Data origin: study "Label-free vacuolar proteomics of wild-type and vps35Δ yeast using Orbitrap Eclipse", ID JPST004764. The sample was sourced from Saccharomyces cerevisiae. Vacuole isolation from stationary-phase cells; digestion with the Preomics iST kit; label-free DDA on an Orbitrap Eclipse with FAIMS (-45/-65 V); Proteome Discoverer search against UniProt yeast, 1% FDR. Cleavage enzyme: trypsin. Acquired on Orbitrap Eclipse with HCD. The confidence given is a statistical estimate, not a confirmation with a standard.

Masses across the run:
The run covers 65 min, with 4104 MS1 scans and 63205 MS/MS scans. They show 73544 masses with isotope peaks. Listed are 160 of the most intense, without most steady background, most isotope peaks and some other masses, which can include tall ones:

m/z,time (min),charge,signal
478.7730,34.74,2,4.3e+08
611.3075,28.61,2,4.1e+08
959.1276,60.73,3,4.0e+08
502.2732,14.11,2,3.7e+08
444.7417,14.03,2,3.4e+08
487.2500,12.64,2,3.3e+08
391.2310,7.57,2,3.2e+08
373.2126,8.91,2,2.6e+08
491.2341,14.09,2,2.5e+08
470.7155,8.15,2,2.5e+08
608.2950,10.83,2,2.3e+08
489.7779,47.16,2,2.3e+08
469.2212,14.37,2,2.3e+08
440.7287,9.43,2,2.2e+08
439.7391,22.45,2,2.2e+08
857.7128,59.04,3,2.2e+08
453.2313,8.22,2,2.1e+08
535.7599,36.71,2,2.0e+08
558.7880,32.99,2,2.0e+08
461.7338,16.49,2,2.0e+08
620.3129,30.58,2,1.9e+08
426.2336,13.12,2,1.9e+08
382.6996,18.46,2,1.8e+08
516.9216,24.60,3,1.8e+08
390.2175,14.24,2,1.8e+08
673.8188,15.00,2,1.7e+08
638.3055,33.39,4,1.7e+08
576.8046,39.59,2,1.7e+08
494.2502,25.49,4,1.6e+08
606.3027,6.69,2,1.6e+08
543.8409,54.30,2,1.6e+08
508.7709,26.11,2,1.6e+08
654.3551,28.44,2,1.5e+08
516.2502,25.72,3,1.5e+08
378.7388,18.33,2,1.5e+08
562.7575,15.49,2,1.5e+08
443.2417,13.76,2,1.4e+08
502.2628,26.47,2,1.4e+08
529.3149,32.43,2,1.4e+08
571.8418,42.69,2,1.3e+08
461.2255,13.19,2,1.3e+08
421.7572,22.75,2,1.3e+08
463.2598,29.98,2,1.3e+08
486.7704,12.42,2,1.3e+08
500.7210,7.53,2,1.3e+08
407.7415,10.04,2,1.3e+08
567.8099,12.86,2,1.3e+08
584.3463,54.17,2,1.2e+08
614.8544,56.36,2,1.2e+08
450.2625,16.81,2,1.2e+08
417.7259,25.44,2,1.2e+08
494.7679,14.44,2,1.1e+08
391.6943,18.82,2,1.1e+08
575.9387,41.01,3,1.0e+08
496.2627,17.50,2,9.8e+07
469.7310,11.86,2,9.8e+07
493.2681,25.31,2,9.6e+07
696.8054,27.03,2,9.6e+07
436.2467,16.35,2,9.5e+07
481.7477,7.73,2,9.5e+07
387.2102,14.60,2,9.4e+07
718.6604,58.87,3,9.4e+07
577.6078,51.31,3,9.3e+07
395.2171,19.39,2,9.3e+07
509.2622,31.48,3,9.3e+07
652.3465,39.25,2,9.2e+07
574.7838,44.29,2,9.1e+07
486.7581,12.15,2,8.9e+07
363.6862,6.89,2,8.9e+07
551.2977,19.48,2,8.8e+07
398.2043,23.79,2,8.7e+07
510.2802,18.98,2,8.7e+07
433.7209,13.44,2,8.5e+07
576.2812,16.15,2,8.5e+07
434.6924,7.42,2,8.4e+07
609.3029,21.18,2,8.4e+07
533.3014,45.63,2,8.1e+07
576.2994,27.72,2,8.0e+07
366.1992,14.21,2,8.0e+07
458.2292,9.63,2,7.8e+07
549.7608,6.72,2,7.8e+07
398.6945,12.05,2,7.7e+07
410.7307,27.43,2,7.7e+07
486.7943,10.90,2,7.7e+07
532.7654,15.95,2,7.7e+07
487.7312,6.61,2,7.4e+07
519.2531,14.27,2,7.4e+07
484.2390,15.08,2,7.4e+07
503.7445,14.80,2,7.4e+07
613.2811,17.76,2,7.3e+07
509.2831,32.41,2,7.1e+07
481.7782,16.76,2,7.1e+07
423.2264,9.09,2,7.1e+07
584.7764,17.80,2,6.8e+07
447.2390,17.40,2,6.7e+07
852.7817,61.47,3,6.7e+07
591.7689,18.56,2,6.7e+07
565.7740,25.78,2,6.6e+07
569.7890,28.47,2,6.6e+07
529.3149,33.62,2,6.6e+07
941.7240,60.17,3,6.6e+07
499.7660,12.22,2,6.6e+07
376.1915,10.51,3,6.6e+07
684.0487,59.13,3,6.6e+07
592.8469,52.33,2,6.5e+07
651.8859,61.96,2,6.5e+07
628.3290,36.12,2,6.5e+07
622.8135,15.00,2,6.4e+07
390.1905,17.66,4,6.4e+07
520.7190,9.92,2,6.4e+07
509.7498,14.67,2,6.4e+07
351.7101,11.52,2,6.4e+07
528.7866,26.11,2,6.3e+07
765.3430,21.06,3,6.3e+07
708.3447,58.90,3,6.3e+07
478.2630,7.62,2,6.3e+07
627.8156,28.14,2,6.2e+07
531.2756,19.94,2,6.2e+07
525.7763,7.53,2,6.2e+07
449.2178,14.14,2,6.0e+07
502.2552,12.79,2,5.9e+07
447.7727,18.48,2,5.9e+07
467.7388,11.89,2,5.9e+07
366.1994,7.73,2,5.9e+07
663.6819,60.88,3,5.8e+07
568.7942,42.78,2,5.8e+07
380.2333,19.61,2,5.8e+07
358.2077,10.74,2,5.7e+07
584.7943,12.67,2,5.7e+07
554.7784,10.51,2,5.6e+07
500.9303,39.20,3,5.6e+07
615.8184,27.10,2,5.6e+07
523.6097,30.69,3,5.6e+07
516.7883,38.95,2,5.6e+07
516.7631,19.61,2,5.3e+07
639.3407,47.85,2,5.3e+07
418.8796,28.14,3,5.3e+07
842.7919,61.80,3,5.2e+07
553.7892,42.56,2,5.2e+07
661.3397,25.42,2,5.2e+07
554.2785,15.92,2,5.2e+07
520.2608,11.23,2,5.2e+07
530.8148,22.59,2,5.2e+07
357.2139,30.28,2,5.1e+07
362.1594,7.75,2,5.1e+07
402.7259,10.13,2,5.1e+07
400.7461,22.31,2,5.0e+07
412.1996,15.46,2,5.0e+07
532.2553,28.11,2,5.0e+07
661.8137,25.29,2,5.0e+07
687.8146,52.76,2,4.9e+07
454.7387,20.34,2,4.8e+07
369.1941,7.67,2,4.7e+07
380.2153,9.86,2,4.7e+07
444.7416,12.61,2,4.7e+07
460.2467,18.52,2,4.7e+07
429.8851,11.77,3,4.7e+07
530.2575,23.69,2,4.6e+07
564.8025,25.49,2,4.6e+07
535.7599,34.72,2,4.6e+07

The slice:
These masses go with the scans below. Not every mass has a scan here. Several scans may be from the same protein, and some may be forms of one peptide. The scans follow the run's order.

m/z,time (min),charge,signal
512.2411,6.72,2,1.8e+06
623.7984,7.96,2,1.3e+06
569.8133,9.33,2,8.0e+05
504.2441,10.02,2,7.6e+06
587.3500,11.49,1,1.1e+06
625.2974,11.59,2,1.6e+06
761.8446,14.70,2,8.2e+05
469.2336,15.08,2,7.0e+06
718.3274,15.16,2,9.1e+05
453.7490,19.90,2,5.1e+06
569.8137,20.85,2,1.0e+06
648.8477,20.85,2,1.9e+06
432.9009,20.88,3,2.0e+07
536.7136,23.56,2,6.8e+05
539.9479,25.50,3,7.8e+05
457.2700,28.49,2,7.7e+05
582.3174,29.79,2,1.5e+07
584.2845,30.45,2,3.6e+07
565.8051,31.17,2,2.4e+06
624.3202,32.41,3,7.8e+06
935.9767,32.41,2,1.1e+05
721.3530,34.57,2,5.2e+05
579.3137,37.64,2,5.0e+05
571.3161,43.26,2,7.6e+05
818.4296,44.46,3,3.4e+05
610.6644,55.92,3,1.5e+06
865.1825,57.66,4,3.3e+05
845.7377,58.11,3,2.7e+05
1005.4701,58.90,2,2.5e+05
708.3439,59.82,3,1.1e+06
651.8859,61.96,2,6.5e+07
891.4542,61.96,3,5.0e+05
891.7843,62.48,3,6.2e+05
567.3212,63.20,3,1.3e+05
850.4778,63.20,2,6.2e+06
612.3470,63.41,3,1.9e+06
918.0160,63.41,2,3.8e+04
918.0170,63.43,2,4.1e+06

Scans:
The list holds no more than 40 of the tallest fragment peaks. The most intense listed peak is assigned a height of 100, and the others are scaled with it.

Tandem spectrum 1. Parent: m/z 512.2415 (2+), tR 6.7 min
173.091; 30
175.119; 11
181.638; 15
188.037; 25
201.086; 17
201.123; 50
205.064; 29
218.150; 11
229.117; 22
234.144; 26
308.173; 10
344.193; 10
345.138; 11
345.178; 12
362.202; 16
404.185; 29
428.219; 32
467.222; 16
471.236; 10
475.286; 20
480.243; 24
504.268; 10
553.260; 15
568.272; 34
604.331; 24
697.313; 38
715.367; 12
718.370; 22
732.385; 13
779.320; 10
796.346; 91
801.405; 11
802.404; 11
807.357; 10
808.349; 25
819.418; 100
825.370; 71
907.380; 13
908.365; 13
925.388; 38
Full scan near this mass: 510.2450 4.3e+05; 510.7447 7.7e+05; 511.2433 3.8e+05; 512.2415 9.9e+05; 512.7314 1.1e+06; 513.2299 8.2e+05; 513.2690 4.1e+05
Candidate peptides: {"GM[+15.9949]SQEIQSK": "99%"}
Peak labels:
819.418: y(7)
205.064: b(2)
234.144: y(2)
480.243: parent-CH4SO 2+
604.331: y(5)
475.286: y(4)
362.202: y(3)
732.385: y(6)
345.178: y(3)-NH3
345.138: int(SQE)
801.405: y(7)-H2O
344.193: y(3)-H2O
Apparently also in the isolation window: AEQETYER/2 at m/z 513.23, with y(1) 175.119, b(2) 201.086, y(3) 467.222, y(4) 568.272, y(5) 697.313, y(6) 825.370

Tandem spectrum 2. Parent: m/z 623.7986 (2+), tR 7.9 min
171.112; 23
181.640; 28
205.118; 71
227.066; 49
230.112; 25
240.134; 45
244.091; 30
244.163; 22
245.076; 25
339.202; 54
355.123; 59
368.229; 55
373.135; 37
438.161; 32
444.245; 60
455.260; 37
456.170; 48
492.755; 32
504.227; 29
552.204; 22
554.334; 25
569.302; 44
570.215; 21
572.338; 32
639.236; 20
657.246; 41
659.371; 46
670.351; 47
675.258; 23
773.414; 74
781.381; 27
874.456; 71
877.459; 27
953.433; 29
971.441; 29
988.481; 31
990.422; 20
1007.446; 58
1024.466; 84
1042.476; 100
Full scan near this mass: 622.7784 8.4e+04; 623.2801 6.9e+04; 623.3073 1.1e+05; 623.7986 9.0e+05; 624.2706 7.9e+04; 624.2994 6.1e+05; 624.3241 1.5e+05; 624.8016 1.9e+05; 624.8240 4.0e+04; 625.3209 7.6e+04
Candidate peptides: {"EDQTNSKPAAVS": "99%"}
Peak labels:
1042.476: b(10)
1024.466: b(10)-H2O
773.414: y(8)
205.118: y(2)
874.456: y(9)
444.245: y(5)
355.123: b(3)-H2O
368.229: int(KPAA)
339.202: int(PAAV)
227.066: b(2)-H2O
456.170: b(4)-H2O
659.371: y(7)
240.134: int(PAA)
657.246: b(6)-H2O
373.135: b(3)
492.755: y(10)-H2O 2+
572.338: y(6)
244.091: int(DQ)
953.433: b(9)-H2O
971.441: b(9)
230.112: int(QT)
245.076: b(2)
554.334: y(6)-H2O
675.258: b(6)
171.112: int(AV)
570.215: b(5)-H2O

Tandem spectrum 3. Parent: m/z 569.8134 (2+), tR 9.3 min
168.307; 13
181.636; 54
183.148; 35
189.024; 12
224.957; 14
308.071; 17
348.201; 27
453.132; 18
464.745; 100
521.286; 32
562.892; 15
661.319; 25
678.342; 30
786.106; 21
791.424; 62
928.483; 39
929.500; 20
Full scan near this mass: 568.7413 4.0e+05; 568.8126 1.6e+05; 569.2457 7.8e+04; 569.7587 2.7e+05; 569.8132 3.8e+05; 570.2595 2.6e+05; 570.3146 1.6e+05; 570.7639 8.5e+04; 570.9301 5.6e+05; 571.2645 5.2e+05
Candidate peptides: {"PLHLQGSTASK": "90%"}
Peak labels:
464.745: y(9) 2+
791.424: y(8)
928.483: y(9)
183.148: a(2)
521.286: y(10) 2+
678.342: y(7)
348.201: b(3)
661.319: y(7)-NH3

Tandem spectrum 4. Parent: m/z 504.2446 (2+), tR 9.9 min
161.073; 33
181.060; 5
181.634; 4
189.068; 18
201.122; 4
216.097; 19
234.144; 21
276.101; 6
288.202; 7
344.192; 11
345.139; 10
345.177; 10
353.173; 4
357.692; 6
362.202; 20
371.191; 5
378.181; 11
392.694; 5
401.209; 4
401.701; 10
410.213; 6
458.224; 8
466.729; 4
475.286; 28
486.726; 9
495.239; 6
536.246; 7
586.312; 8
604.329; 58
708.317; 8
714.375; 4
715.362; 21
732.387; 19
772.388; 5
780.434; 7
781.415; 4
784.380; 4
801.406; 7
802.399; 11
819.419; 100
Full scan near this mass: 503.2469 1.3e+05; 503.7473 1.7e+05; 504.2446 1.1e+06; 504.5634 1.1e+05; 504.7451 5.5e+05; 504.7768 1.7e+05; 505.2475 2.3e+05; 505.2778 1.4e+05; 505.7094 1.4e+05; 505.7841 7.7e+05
Compared with scan 1, the neutral mass is about 15.99 Da lighter. Shared peaks include scan 1's y(2), y(3), y(4), y(5), y(6) and y(7). Shifted by that mass: scan 1's b(2) to 189.068.
Candidate peptides: {"GMSQEIQSK": "99%"}
Peak labels:
819.419: y(7)
604.329: y(5)
161.073: a(2)
475.286: y(4)
715.362: y(6)-NH3
234.144: y(2)
362.202: y(3)
216.097: int(SQ)
732.387: y(6)
189.068: b(2)
802.399: y(7)-NH3
344.192: y(3)-H2O
345.139: int(SQE)
345.177: y(3)-NH3
401.701: y(7)-NH3 2+
458.224: int(SQEI)
801.406: y(7)-H2O
410.213: y(7) 2+
276.101: b(3)
495.239: parent-H2O 2+
357.692: y(6)-H2O 2+
371.191: int(QEI)
714.375: y(6)-H2O
401.209: y(7)-H2O 2+
466.729: y(8)-H2O 2+

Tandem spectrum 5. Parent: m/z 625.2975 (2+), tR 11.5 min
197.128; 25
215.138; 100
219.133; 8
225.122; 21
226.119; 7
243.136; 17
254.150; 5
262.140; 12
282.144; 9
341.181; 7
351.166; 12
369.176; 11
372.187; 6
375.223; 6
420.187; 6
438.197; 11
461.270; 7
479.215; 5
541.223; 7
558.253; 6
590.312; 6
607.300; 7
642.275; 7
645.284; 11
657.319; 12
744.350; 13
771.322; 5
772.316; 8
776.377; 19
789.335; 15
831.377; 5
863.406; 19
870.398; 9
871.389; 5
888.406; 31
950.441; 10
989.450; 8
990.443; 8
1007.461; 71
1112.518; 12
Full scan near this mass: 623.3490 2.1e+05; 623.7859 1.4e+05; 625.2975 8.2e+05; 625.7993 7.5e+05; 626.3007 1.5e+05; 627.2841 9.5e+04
Candidate peptides: {"EIGSSGEENKVT": "99%"}
Peak labels:
215.138: a(2)
1007.461: y(10)
225.122: b(2)-H2O
776.377: y(7)
863.406: y(8)
243.136: b(2)
1112.518: b(11)-H2O
369.176: b(4)-H2O
950.441: y(9)
282.144: b(3)-H2O
990.443: y(10)-NH3
219.133: y(2)
989.450: y(10)-H2O
461.270: y(4)
642.275: b(7)-H2O
372.187: int(ENK)
590.312: y(5)

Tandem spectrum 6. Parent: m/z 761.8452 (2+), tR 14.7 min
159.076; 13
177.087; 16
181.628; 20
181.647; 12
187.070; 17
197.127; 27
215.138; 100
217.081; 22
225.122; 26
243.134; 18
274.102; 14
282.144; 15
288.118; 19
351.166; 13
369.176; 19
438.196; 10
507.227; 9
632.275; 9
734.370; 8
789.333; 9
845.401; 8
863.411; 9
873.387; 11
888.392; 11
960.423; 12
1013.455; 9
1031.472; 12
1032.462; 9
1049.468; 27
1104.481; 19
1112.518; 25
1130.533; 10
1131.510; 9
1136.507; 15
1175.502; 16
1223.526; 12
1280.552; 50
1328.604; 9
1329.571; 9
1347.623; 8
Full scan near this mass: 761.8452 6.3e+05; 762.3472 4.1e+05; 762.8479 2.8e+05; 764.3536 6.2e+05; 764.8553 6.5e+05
Relative to scan 5, this peptide measures about 273.10 Da heavier. The peaks in common include scan 5's b(2). Shifted by that mass: that scan's y(4) to 734.370 (y(7) here), y(5) to 863.411 (y(8) here), y(7) to 1049.468 (y(10) here), y(8) to 1136.507 (y(11) here), y(9) to 1223.526 (y(12) here).
Candidate peptides: {"EIGSSGEENKVTDAS": "99%"}
Peak labels:
215.138: a(2)
1280.552: y(13)
1049.468: y(10)
225.122: b(2)-H2O
1112.518: b(11)-H2O
217.081: int(TD)
369.176: b(4)-H2O
288.118: int(TDA)
243.134: b(2)
187.070: int(GE)
177.087: y(2)
1136.507: y(11)
282.144: b(3)-H2O
274.102: y(3)-H2O
159.076: y(2)-H2O
1031.472: b(10)
1223.526: y(12)
1130.533: b(11)
1329.571: b(13)-NH3
863.411: y(8)
1328.604: b(13)-H2O
632.275: y(13)-NH3 2+
789.333: b(8)
1032.462: y(10)-NH3
507.227: b(10)-H2O 2+
1013.455: b(10)-H2O
734.370: y(7)
845.401: y(8)-H2O

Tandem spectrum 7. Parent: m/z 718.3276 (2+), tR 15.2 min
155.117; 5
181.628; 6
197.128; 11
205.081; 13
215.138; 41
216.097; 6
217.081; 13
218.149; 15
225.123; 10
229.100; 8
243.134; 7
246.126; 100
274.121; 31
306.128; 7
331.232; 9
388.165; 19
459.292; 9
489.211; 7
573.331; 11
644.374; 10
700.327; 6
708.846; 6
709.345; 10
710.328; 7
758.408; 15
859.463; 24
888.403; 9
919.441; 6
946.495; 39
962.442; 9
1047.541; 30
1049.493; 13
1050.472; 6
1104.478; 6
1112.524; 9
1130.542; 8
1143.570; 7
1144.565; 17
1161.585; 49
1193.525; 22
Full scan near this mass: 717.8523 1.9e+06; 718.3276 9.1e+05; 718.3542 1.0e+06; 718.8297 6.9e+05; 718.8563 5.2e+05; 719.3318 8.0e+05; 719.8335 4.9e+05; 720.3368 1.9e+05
Relative to scan 6, the neutral mass is about 87.04 Da lighter. Shared peaks include scan 6's b(2) and b(11). Shifted by that mass: that scan's y(10) to 962.442 (y(9) here), y(13) to 1193.525 (y(12) here).
Candidate peptides: {"EIGSSGEENKVTDA": "85%"}
Peak labels:
215.138: a(2)
1193.525: y(12)
205.081: y(2)
225.123: b(2)-H2O
888.403: y(8)-NH3
1112.524: b(11)-H2O
962.442: y(9)
1130.542: b(11)
306.128: y(3)
243.134: b(2)

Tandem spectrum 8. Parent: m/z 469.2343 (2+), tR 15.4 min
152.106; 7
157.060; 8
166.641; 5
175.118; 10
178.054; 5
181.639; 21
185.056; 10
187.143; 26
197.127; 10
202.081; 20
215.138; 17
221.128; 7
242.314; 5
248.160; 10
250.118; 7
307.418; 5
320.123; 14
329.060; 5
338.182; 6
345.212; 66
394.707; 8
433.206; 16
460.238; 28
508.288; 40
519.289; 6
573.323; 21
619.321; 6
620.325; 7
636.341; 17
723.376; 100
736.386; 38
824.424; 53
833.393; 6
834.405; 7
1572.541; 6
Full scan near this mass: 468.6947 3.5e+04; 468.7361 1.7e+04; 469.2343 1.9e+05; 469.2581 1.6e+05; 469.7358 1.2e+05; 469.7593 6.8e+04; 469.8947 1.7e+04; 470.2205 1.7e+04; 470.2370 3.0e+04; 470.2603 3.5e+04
Candidate peptides: {"SNYIDPTK": "99%"}
Peak labels:
345.212: y(3)
736.386: y(6)
460.238: y(4)
573.323: y(5)
202.081: b(2)
248.160: y(2)
185.056: b(2)-NH3

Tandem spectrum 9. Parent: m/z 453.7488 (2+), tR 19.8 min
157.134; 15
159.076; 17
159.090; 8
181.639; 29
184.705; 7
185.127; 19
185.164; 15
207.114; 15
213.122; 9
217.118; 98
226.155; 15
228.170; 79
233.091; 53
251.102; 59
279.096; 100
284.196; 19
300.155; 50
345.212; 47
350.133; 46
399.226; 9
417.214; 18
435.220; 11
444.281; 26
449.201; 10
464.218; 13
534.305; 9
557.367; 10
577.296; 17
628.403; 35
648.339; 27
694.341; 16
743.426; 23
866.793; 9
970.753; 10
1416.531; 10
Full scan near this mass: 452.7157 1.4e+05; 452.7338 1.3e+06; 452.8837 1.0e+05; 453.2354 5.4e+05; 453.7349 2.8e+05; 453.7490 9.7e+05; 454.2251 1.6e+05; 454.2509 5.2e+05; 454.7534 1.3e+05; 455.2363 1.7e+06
Candidate peptides: {"YDAIVKPT": "99%"}
Peak labels:
279.096: b(2)
217.118: y(2)
228.170: int(VK)
251.102: a(2)
300.155: int(DAI)
345.212: y(3)
350.133: b(3)
628.403: y(6)
444.281: y(4)
743.426: y(7)
185.127: int(AI)
284.196: int(AIV)
157.134: int(AI-CO)
226.155: int(KP)
557.367: y(5)
399.226: int(DAIV)

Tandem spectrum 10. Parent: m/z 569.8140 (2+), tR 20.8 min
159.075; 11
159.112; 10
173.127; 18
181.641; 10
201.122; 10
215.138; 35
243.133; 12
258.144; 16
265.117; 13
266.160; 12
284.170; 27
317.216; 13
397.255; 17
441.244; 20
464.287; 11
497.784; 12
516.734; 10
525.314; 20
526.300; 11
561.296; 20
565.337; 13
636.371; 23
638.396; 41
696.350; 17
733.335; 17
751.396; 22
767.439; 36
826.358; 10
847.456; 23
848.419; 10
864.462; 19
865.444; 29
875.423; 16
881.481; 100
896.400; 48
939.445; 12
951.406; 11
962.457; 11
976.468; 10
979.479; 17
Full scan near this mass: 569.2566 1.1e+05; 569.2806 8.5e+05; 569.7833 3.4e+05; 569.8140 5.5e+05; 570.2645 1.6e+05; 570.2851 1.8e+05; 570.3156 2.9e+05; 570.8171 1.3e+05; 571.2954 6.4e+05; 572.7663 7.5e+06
Candidate peptides: {"SGINELQLHK": "99%"}
Peak labels:
881.481: y(7)
638.396: y(5)
767.439: y(6)
215.138: int(EL-CO)
284.170: y(2)
441.244: y(7) 2+
525.314: y(4)
561.296: parent-NH3 2+
864.462: y(7)-NH3
397.255: y(3)
258.144: b(3)
497.784: y(8) 2+
266.160: y(2)-H2O
243.133: int(EL)
526.300: y(9) 2+

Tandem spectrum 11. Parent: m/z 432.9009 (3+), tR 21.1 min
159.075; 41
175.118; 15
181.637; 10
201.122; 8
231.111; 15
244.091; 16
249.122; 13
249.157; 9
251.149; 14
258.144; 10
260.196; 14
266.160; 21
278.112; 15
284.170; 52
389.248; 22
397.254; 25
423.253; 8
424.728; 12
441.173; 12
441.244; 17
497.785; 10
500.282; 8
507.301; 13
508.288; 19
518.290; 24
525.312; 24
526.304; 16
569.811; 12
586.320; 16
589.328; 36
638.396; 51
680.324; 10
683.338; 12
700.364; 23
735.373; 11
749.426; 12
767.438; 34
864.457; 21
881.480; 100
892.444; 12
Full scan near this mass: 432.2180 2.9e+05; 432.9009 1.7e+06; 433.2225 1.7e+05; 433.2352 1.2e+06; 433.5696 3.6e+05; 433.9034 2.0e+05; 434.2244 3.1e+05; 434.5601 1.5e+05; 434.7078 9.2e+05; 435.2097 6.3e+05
Compared with scan 10, the neutral mass is about 158.07 Da heavier. The two peak together, so the shorter may have broken off the longer in the ion source. Shared peaks include that scan's y(2), y(3), y(4), y(5), y(6), y(7), y(7) 2+ and y(8) 2+.
Candidate peptides: {"SASGINELQLHK": "99%"}
Peak labels:
881.480: y(7)
284.170: y(2)
638.396: y(5)
159.075: b(2)
767.438: y(6)
397.254: y(3)
525.312: y(4)
864.457: y(7)-NH3
266.160: y(2)-H2O
508.288: y(4)-NH3
441.244: y(7) 2+
244.091: int(NE)
251.149: int(LH)
507.301: y(4)-H2O
569.811: y(10) 2+
749.426: y(6)-H2O
258.144: int(SGI)
497.785: y(8) 2+

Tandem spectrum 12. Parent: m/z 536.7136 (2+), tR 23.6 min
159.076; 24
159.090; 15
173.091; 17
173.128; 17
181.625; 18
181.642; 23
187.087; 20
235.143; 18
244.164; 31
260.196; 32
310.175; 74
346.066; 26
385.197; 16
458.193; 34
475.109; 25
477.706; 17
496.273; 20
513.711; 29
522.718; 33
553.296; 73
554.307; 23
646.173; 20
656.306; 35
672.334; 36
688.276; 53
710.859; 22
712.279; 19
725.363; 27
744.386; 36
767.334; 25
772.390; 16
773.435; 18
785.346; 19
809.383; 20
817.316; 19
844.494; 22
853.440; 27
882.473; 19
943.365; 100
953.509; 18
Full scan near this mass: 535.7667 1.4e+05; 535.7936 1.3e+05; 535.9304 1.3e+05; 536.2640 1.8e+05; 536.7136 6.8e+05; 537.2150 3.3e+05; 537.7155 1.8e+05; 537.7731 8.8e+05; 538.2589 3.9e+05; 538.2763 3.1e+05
Candidate peptides: unknown

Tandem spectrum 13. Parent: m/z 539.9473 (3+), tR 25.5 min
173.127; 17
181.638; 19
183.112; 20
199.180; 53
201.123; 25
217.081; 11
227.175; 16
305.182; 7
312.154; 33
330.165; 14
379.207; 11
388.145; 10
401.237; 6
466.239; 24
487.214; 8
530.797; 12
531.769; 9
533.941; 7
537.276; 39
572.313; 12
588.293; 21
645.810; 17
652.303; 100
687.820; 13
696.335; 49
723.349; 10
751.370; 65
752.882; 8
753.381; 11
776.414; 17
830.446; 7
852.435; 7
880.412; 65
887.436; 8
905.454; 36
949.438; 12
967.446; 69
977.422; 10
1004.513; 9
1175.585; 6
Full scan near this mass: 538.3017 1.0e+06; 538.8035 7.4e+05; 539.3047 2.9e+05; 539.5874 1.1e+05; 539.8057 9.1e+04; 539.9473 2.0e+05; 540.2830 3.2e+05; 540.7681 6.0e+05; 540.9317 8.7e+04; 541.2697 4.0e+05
Candidate peptides: {"LLTDGNVEDDKLGTK": "99%"}
Peak labels:
199.180: a(2)
696.335: y(13) 2+
905.454: y(8)
312.154: int(LTD-H2O)
201.123: y(4)-NH3 2+
588.293: y(11) 2+
776.414: y(7)
645.810: y(12) 2+
227.175: b(2)
330.165: int(LTD)
687.820: y(13)-NH3 2+
753.381: y(14) 2+ M+1
388.145: int(TDGN)
1004.513: y(9)
887.436: y(8)-H2O
752.882: y(14) 2+
305.182: y(3)
533.941: parent-H2O 3+
401.237: y(4)-NH3
1175.585: y(11)

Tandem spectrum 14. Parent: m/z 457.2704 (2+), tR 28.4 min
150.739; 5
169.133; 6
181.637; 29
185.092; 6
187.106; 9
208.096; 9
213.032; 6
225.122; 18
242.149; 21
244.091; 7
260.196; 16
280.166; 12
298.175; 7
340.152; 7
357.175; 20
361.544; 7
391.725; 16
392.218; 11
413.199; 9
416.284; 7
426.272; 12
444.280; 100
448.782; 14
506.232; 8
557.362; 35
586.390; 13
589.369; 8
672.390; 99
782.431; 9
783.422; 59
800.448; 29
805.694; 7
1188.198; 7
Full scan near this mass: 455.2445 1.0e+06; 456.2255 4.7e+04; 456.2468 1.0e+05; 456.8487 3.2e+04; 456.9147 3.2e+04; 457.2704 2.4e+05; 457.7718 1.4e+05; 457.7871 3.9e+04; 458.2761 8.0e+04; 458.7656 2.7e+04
Candidate peptides: {"LQDLPSIK": "99%"}
Peak labels:
444.280: y(4)
672.390: y(6)
783.422: y(7)-NH3
557.362: y(5)
800.448: y(7)
242.149: b(2)
357.175: b(3)
225.122: b(2)-NH3
260.196: y(2)
391.725: y(7)-H2O 2+
426.272: y(4)-H2O
280.166: int(LPS-H2O)
392.218: y(7)-NH3 2+
413.199: int(DLPS)
782.431: y(7)-H2O
244.091: int(QD)
340.152: b(3)-NH3
298.175: int(LPS)
185.092: int(PS)

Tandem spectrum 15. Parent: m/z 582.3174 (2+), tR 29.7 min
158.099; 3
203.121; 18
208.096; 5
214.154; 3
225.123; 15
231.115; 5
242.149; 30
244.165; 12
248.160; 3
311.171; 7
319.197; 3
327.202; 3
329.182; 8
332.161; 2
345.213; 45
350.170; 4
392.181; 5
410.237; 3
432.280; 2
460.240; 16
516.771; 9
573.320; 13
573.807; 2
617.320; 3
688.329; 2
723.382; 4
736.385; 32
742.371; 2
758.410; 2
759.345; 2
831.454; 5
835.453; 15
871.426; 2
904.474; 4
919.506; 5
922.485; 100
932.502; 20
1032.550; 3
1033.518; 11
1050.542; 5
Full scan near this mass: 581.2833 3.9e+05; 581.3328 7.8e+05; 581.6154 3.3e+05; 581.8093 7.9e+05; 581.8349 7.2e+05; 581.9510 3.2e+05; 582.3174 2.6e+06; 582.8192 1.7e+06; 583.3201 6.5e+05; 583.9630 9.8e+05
Candidate peptides: {"LQSVYIDPTK": "99%"}
Peak labels:
922.485: y(8)
345.213: y(3)
736.385: y(6)
242.149: b(2)
460.240: y(4)
225.123: b(2)-NH3
835.453: y(7)
573.320: y(5)
1033.518: y(9)-NH3
516.771: y(9)-H2O 2+
329.182: b(3)
311.171: b(3)-H2O
1050.542: y(9)
392.181: int(YID)
904.474: y(8)-H2O
350.170: int(SVY)
410.237: b(4)-H2O
248.160: y(2)
327.202: y(3)-H2O
214.154: a(2)
573.807: parent-NH3 2+
Apparently also in the isolation window: MVTGDNILTAK/2 at m/z 581.81, with b(2) 231.115, y(3) 319.197, b(3) 332.161, y(4) 432.280, y(8) 831.454, y(9) 932.502

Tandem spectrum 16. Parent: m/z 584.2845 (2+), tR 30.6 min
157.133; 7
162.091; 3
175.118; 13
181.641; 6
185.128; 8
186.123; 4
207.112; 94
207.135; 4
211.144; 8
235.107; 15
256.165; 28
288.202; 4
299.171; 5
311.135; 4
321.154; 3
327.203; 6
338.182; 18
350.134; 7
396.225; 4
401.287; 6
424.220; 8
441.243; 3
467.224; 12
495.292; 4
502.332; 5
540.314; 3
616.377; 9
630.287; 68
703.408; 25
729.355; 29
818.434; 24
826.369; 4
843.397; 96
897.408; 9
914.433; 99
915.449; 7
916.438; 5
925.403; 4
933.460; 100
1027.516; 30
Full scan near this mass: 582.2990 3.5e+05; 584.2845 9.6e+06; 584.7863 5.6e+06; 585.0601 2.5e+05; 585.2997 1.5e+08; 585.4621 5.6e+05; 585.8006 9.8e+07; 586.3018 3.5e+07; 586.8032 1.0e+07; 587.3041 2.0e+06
Candidate peptides: {"FSDDPKTTTR": "90%"}
Peak labels:
933.460: y(8)
207.112: a(2)
703.408: y(6)
818.434: y(7)
235.107: b(2)
175.118: y(1)
915.449: y(8)-H2O
350.134: b(3)
327.203: int(PKT)
916.438: y(8)-NH3

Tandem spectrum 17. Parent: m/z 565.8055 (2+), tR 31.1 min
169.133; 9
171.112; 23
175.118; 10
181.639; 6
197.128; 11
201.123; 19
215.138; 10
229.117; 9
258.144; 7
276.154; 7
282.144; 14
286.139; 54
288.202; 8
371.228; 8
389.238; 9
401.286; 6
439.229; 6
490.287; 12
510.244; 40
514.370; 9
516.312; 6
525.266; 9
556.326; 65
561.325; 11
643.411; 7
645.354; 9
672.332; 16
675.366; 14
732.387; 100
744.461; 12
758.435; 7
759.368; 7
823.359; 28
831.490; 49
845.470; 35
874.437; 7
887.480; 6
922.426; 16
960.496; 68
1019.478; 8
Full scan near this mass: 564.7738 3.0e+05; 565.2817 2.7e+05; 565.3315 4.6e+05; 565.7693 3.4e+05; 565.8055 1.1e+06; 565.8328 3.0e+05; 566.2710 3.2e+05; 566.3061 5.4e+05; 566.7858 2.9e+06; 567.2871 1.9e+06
Candidate peptides: {"GLDLGNATIEK": "99%"}
Peak labels:
732.387: y(7)
960.496: y(9)
286.139: b(3)
845.470: y(8)
171.112: b(2)
201.123: int(LD-CO)
675.366: y(6)
490.287: y(4)
197.128: int(TI-H2O)
561.325: y(5)
215.138: int(TI)
389.238: y(3)
229.117: int(LD)
371.228: y(3)-H2O
276.154: y(2)
258.144: a(3)

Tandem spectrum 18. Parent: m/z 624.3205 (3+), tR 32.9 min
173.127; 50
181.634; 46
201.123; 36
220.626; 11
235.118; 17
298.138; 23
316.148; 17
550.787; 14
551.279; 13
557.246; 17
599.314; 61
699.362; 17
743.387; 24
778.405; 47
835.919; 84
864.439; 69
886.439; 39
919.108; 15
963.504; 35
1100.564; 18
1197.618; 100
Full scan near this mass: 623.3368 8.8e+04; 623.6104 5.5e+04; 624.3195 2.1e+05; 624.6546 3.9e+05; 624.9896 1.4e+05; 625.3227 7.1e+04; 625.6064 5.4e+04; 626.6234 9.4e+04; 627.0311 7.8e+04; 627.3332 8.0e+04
Candidate peptides: {"VTDASSLPHVAELSSTTR": "99%"}
Peak labels:
1197.618: y(11)
835.919: y(16) 2+
864.439: y(8)
599.314: y(11) 2+
173.127: a(2)
778.405: y(15) 2+
886.439: y(17) 2+
201.123: b(2)
963.504: y(9)
298.138: b(3)-H2O
1100.564: y(10)
316.148: b(3)
235.118: int(PH)
550.787: y(10) 2+
551.279: y(5)

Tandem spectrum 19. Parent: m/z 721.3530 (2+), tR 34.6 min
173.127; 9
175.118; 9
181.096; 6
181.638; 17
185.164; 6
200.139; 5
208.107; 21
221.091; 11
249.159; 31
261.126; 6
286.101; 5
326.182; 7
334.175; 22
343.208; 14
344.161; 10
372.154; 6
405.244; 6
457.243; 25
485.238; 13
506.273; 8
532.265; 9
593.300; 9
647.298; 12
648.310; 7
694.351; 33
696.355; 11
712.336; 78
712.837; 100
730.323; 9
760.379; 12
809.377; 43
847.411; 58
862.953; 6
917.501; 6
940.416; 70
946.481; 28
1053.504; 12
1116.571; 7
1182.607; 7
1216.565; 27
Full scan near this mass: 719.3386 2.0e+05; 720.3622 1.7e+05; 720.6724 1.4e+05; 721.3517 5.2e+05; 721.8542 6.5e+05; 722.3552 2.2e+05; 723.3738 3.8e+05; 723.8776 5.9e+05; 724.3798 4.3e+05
Candidate peptides: no reliable match

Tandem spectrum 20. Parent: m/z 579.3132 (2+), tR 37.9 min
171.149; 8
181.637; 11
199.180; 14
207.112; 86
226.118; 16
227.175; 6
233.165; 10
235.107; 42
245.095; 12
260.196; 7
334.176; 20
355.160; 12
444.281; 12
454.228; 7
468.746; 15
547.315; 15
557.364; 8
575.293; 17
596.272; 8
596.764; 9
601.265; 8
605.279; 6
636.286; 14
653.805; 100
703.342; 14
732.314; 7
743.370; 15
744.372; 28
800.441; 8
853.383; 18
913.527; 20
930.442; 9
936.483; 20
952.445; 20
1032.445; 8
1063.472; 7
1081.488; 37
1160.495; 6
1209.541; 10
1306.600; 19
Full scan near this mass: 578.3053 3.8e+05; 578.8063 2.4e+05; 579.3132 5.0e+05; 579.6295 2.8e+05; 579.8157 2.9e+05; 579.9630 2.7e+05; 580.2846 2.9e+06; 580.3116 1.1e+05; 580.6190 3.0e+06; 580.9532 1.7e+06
Relative to scan 14, this peptide measures about 244.09 Da heavier. The peaks in common include that scan's y(2), y(4) and y(5). Moved by the same mass: that scan's b(3) to 601.265 (b(5) here).
Candidate peptides: {"PM[+15.9949]LQDLPSIK": "85%"}
Peak labels:
913.527: y(8)
547.315: parent-CH4SO 2+
444.281: y(4)
245.095: b(2)
557.364: y(5)
601.265: b(5)
260.196: y(2)

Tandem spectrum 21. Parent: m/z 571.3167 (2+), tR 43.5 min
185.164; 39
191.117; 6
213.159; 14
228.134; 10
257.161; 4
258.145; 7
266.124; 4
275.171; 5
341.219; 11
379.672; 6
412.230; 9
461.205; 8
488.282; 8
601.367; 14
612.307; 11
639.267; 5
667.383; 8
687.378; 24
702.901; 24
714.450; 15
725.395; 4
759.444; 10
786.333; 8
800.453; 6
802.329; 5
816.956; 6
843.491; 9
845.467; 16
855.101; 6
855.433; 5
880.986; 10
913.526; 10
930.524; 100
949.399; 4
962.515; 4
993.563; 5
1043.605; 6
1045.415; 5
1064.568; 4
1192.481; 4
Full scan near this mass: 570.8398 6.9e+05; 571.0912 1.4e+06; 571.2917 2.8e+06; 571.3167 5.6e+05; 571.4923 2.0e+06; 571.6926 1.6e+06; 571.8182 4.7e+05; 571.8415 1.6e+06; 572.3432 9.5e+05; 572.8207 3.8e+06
Candidate peptides: {"PMLQDLPSIK": "60%"}
Peak labels:
913.526: y(8)
800.453: y(7)

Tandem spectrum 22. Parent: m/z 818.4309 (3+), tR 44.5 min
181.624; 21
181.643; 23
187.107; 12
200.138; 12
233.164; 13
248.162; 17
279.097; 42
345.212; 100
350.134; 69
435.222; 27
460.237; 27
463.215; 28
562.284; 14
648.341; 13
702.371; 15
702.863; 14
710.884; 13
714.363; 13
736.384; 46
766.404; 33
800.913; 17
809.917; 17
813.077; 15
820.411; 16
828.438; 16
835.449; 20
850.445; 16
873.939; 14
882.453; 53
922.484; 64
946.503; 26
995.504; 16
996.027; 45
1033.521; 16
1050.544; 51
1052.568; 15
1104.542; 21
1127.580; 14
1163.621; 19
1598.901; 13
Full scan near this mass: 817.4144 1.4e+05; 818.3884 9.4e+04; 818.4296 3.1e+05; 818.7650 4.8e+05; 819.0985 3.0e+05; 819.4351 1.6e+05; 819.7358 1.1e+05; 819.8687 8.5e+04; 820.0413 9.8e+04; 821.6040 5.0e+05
Compared with scan 15, this peptide measures about 1289.65 Da heavier. Recurring here: scan 15's y(2), y(3), y(4), y(6), y(7), y(8) and y(9).
Candidate peptides: {"YDAIVKPTTDK[+58.0055]LQSVYIDPTK": "75%"}
Peak labels:
345.212: y(3)
350.134: b(3)
922.484: y(8)
882.453: y(15) 2+
1050.544: y(9)
736.384: y(6)
996.027: y(17) 2+
279.097: b(2)
766.404: b(13) 2+
463.215: b(4)
435.222: a(4)
460.237: y(4)
946.503: y(16) 2+
1104.542: b(10)
835.449: y(7)
1163.621: y(10)
809.917: b(14) 2+
800.913: b(14)-H2O 2+
248.162: y(2)
1033.521: y(9)-NH3
850.445: b(15)-H2O 2+
702.371: b(12) 2+
1052.568: y(18) 2+
873.939: y(15)-NH3 2+
562.284: b(5)
714.363: int(PTTDK[+58.0055]L)
187.107: int(SV)

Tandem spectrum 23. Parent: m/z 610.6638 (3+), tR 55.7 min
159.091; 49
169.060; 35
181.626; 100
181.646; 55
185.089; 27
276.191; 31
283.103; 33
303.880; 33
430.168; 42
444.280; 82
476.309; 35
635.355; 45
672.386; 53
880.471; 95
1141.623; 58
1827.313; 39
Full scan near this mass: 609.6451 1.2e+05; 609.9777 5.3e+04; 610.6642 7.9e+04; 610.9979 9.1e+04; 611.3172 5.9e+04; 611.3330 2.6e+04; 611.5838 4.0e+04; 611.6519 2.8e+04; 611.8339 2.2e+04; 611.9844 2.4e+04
Candidate peptides: {"EGNFLKPMLQDLPSIK": "90%"}
Peak labels:
444.280: y(4)
1141.623: y(10)
672.386: y(6)
635.355: y(11) 2+
430.168: b(4)-H2O
169.060: b(2)-H2O
283.103: b(3)-H2O

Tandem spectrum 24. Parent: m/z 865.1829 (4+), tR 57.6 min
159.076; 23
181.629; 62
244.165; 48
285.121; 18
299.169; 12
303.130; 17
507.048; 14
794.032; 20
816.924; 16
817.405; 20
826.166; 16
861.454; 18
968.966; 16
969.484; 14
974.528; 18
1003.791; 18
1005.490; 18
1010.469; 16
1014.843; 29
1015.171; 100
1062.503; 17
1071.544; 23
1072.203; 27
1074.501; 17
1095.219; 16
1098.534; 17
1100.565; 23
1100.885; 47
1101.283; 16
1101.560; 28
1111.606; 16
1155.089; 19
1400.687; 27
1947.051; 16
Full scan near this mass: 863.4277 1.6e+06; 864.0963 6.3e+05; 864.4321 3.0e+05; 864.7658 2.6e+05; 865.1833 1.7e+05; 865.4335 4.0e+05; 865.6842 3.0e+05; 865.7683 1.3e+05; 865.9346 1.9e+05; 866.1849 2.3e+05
Candidate peptides: {"SASGINELQLHK[+57.0215]LDFDQETYHIGVQWFPK": "30%"}
Peak labels:
1015.171: y(24) 3+ M+1
244.165: y(2)
1014.843: y(24) 3+
1072.203: b(27) 3+
1071.544: y(26) 3+
159.076: b(2)
1100.565: y(27) 3+
285.121: b(4)-H2O
861.454: y(7)
1005.490: y(16) 2+
974.528: y(8)
303.130: b(4)
1111.606: y(9)
816.924: y(13) 2+
968.966: b(17)-NH3 2+

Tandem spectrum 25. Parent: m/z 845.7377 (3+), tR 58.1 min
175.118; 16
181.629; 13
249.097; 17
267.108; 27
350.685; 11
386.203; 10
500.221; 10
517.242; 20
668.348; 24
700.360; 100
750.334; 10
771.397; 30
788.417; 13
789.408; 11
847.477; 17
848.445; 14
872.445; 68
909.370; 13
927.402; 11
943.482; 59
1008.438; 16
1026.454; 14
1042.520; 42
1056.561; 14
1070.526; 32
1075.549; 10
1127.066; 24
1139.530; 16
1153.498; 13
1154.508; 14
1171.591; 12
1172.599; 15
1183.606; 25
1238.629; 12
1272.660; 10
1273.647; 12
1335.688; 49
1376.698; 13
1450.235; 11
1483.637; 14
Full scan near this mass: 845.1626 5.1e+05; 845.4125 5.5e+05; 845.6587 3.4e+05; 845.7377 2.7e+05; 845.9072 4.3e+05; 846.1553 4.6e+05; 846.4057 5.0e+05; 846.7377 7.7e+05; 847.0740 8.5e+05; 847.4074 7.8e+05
Candidate peptides: {"MSANISETTAMITDIANAPAEIDR": "60%"}
Peak labels:
700.360: y(6)
771.397: y(7)
517.242: b(5)
175.118: y(1)
350.685: y(6) 2+
386.203: y(7) 2+
500.221: b(5)-NH3

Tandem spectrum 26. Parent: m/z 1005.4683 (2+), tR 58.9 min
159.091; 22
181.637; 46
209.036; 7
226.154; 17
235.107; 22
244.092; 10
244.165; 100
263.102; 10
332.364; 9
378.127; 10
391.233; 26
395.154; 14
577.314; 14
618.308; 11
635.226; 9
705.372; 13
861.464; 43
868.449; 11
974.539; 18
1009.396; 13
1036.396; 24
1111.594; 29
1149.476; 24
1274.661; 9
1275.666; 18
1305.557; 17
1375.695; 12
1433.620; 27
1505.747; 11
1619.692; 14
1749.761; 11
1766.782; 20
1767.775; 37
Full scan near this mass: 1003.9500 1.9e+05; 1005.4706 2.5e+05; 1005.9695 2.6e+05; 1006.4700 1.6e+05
Candidate peptides: {"DFDQETYHIGVQWFPK": "99%"}
Peak labels:
244.165: y(2)
861.464: y(7)
1767.775: b(14) M+1
1111.594: y(9)
1433.620: b(12)
391.233: y(3)
1149.476: b(9)
1036.396: b(8)
159.091: imm. W
235.107: a(2)
1766.782: b(14)
974.539: y(8)
226.154: y(2)-H2O
1305.557: b(11)
1619.692: b(13)
577.314: y(4)
705.372: y(5)
1375.695: y(11)
1749.761: b(14)-NH3
378.127: b(3)
244.092: int(DQ)
263.102: b(2)
1274.661: y(10)
635.226: b(5)

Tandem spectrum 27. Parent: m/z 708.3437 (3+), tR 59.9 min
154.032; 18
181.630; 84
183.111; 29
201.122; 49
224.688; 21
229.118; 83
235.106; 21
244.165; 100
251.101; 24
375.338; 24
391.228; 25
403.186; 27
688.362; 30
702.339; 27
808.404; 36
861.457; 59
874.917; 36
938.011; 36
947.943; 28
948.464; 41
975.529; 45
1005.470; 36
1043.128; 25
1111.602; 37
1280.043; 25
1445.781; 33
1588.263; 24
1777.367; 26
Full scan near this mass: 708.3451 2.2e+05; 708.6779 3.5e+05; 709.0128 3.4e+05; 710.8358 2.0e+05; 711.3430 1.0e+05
Relative to scan 26, the neutral mass is about 113.09 Da heavier. Recurring here: scan 26's y(2), y(3), y(7) and y(9).
Candidate peptides: {"LDFDQETYHIGVQWFPK": "90%"}
Peak labels:
244.165: y(2)
229.118: b(2)
861.457: y(7)
201.122: a(2)
1111.602: y(9)
808.404: y(13)-NH3 2+
1005.470: y(16) 2+
688.362: y(11) 2+
702.339: parent-H2O 3+
391.228: y(3)

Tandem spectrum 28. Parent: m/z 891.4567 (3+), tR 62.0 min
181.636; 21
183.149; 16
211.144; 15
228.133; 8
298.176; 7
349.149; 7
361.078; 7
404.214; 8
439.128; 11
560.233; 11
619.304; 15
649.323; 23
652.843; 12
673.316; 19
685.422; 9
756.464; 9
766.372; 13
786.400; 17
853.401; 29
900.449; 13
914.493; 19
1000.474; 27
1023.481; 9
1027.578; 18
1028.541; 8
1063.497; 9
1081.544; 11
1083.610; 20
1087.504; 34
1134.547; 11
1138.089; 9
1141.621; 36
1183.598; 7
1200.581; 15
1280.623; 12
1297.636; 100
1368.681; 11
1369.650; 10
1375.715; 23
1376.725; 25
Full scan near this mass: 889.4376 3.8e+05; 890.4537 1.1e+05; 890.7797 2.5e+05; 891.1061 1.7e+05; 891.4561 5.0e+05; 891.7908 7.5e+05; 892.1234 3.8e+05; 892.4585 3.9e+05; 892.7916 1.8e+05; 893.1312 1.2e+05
Candidate peptides: {"KIPAFDELINYAPLSFSFTNEQK": "99%"}
Peak labels:
1297.636: y(11)
1141.621: b(10)
1087.504: y(9)
853.401: y(7)
1000.474: y(8)
1376.725: b(12) M+1
649.323: y(11) 2+
1375.715: b(12)
914.493: b(8)
673.316: int(PAFDEL)
1027.578: b(9)
183.149: int(IP-CO)
211.144: int(IP)
619.304: y(5)
1200.581: y(10)
766.372: y(6)
1280.623: y(11)-NH3
652.843: b(11) 2+
1368.681: y(12)
560.233: int(PAFDE)
404.214: y(3)
228.133: int(IN)
349.149: int(NYA)
298.176: int(PLS)

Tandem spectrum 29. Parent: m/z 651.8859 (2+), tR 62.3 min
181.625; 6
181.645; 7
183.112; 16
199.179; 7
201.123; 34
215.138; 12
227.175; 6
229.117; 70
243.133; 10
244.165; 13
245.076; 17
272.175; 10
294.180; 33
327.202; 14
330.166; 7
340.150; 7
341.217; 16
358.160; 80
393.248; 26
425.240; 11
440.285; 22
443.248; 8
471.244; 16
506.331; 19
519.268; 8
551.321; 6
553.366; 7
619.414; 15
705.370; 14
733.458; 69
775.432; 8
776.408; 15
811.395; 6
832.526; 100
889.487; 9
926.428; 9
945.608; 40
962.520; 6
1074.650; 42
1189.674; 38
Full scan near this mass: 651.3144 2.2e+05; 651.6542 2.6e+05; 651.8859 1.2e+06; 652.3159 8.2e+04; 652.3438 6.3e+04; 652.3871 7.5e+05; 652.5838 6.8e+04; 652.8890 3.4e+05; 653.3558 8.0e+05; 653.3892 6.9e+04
Candidate peptides: {"LDELVNLLVFK": "99%"}
Peak labels:
832.526: y(7)
358.160: b(3)
229.117: b(2)
733.458: y(6)
1074.650: y(9)
945.608: y(8)
1189.674: y(10)
201.123: a(2)
294.180: y(2)
393.248: y(3)
440.285: int(LVNL)
506.331: y(4)
245.076: int(DE)
471.244: b(4)
341.217: int(NLL)
619.414: y(5)
327.202: int(LVN)
215.138: int(EL-CO)
243.133: int(EL)
443.248: a(4)
340.150: b(3)-H2O
330.166: a(3)
Apparently also in the isolation window: LIQSDSIPLVLASVAC[+57.0215]IR/3 at m/z 652.37, with b(2) 227.175, y(4) 519.268, y(6) 705.370, y(7) 776.408, y(8) 889.487

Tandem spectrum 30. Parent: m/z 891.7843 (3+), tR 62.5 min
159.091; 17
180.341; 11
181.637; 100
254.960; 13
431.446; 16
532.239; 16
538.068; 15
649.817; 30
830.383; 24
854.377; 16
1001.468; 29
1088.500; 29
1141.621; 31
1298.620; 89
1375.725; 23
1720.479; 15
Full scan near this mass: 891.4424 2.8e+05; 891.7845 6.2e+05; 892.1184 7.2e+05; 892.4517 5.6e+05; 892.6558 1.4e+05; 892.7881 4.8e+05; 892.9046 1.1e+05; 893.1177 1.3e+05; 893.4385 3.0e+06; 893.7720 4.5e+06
Candidate peptides: {"KIPAFDELINYAPLSFSFTN[+0.9840]EQK": "45%", "KIPAFDELINYAPLSFSFTNEQ[+0.9840]K": "10%"}
Peak labels (first sequence):
1298.620: y(11)
1141.621: b(10)
649.817: y(11) 2+
1001.468: y(8)
1088.500: y(9)
1375.725: b(12)
854.377: y(7)

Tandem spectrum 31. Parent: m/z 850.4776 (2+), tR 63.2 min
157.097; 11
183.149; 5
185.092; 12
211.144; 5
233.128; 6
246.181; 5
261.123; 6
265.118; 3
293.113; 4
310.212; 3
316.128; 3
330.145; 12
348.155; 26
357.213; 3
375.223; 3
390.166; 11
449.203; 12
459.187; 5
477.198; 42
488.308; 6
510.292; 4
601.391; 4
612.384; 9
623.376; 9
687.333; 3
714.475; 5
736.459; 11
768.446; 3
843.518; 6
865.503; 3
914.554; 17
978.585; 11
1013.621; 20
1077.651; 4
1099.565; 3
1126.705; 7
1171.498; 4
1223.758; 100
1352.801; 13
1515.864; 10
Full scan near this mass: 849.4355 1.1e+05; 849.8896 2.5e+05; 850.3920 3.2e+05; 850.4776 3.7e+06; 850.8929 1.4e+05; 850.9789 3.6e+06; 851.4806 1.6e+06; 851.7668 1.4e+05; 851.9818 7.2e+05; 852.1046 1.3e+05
Candidate peptides: {"SPYEPIVAELLLEVK": "99%"}
Peak labels:
1223.758: y(11)
477.198: b(4)
348.155: b(3)
1013.621: y(9)
914.554: y(8)
1352.801: y(12)
330.145: b(3)-H2O
449.203: a(4)
185.092: b(2)
390.166: int(PYE)
157.097: a(2)
1515.864: y(13)
612.384: y(11) 2+
623.376: int(PIVAEL)
1126.705: y(10)
261.123: int(PY)
843.518: y(7)
233.128: int(PY-CO)
488.308: y(4)
211.144: int(PI)
246.181: y(2)
459.187: b(4)-H2O
183.149: int(PI-CO)
714.475: y(6)
601.391: y(5)
510.292: int(PIVAE)
293.113: int(YE)
265.118: int(YE-CO)
375.223: y(3)
310.212: int(PIV)
357.213: y(3)-H2O
687.333: b(6)
1099.565: b(10)

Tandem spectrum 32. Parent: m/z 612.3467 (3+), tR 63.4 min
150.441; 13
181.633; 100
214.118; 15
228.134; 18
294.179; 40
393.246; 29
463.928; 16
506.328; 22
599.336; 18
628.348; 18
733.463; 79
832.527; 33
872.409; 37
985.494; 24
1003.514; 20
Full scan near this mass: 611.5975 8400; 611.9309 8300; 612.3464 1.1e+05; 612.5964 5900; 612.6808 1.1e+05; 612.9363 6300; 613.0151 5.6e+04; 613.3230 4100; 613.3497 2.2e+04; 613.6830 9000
Relative to scan 29, this peptide measures about 532.26 Da heavier. The peaks in common include that scan's y(2), y(3), y(4), y(6) and y(7). Moved by the same mass: scan 29's b(4) to 1003.514 (b(9) here).
Candidate peptides: {"EGAFKLDELVNLLVFK": "90%"}
Peak labels:
733.463: y(6)
294.179: y(2)
872.409: b(8)-H2O
832.527: y(7)
393.246: y(3)
985.494: b(9)-H2O
506.328: y(4)
1003.514: b(9)
228.134: int(NL)
628.348: b(6)-H2O
214.118: int(VN)

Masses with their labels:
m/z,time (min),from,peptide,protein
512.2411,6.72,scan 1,GM[+15.9949]SQEIQSK,PET10
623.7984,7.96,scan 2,EDQTNSKPAAVS,PET10
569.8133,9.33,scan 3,PLHLQGSTASK,PET10
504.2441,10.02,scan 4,GMSQEIQSK,PET10
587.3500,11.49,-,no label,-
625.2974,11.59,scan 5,EIGSSGEENKVT,PET10
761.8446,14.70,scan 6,EIGSSGEENKVTDAS,PET10
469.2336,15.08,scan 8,SNYIDPTK,PET10
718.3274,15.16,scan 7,EIGSSGEENKVTDA,PET10
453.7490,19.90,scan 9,YDAIVKPT,PET10
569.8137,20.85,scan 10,SGINELQLHK,PFF1 (or a close relative)
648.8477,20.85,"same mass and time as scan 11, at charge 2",SASGINELQLHK,PFF1 (or a close relative)
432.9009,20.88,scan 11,SASGINELQLHK,PFF1 (or a close relative)
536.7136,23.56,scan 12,no label,-
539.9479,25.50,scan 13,LLTDGNVEDDKLGTK,PFF1
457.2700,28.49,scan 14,LQDLPSIK,PFF1 (or a close relative)
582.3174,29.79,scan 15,LQSVYIDPTK,PET10
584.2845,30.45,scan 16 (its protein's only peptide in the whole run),FSDDPKTTTR,MEC1 (rests on one peptide)
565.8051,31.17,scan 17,GLDLGNATIEK,PET10
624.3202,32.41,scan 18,VTDASSLPHVAELSSTTR,PET10
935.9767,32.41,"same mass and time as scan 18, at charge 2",VTDASSLPHVAELSSTTR,PET10
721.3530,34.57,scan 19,no label,-
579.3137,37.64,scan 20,PM[+15.9949]LQDLPSIK,PFF1 (or a close relative)
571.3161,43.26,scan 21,PMLQDLPSIK (uncertain),"PFF1 (or a close relative), if the peptide is right"
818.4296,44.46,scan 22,YDAIVKPTTDK[+58.0055]LQSVYIDPTK (uncertain),"PET10, if the peptide is right"
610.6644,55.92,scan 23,EGNFLKPMLQDLPSIK,PFF1 (or a close relative)
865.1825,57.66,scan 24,SASGINELQLHK[+57.0215]LDFDQETYHIGVQWFPK (only a guess),"PFF1 (or a close relative), if the peptide is right"
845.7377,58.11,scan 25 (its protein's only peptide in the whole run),MSANISETTAMITDIANAPAEIDR (uncertain),"PDC5, if the peptide is right (rests on one peptide)"
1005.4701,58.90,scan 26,DFDQETYHIGVQWFPK,PFF1 (or a close relative)
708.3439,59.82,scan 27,LDFDQETYHIGVQWFPK,PFF1 (or a close relative)
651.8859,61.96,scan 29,LDELVNLLVFK,PET10
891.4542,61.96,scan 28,KIPAFDELINYAPLSFSFTNEQK,PFF1 (or a close relative)
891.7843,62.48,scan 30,KIPAFDELINYAPLSFSFTN[+0.9840]EQK (only a guess),"PFF1 (or a close relative), if the peptide is right"
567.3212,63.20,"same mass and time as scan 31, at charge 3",SPYEPIVAELLLEVK,PFF1 (or a close relative)
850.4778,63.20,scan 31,SPYEPIVAELLLEVK,PFF1 (or a close relative)
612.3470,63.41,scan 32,EGAFKLDELVNLLVFK,PET10
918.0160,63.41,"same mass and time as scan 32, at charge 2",EGAFKLDELVNLLVFK,PET10
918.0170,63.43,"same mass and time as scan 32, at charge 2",EGAFKLDELVNLLVFK,PET10

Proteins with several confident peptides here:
- Scans 1, 2, 3, 4, 5, 6, 7, 8, 9, 15, 17, 18, 29 and 32: 13 peptides of Protein PET10 (PET10, P36139). These scans cover residues 79-94, 138-185, 188-195, 202-209, 213-222, 254-264 and 270-281 of its 283 residues. Scan 22 may belong here too.
- Scans 10, 11, 13, 14, 20, 23, 26, 27, 28 and 31: 10 peptides of Vacuolar membrane protease (PFF1, P38244). These scans cover residues 746-761, 816-830, 873-916 and 943-965 of its 976 residues. 9 of the peptides could also come from a close relative. Scans 21, 24 and 30 may belong here too.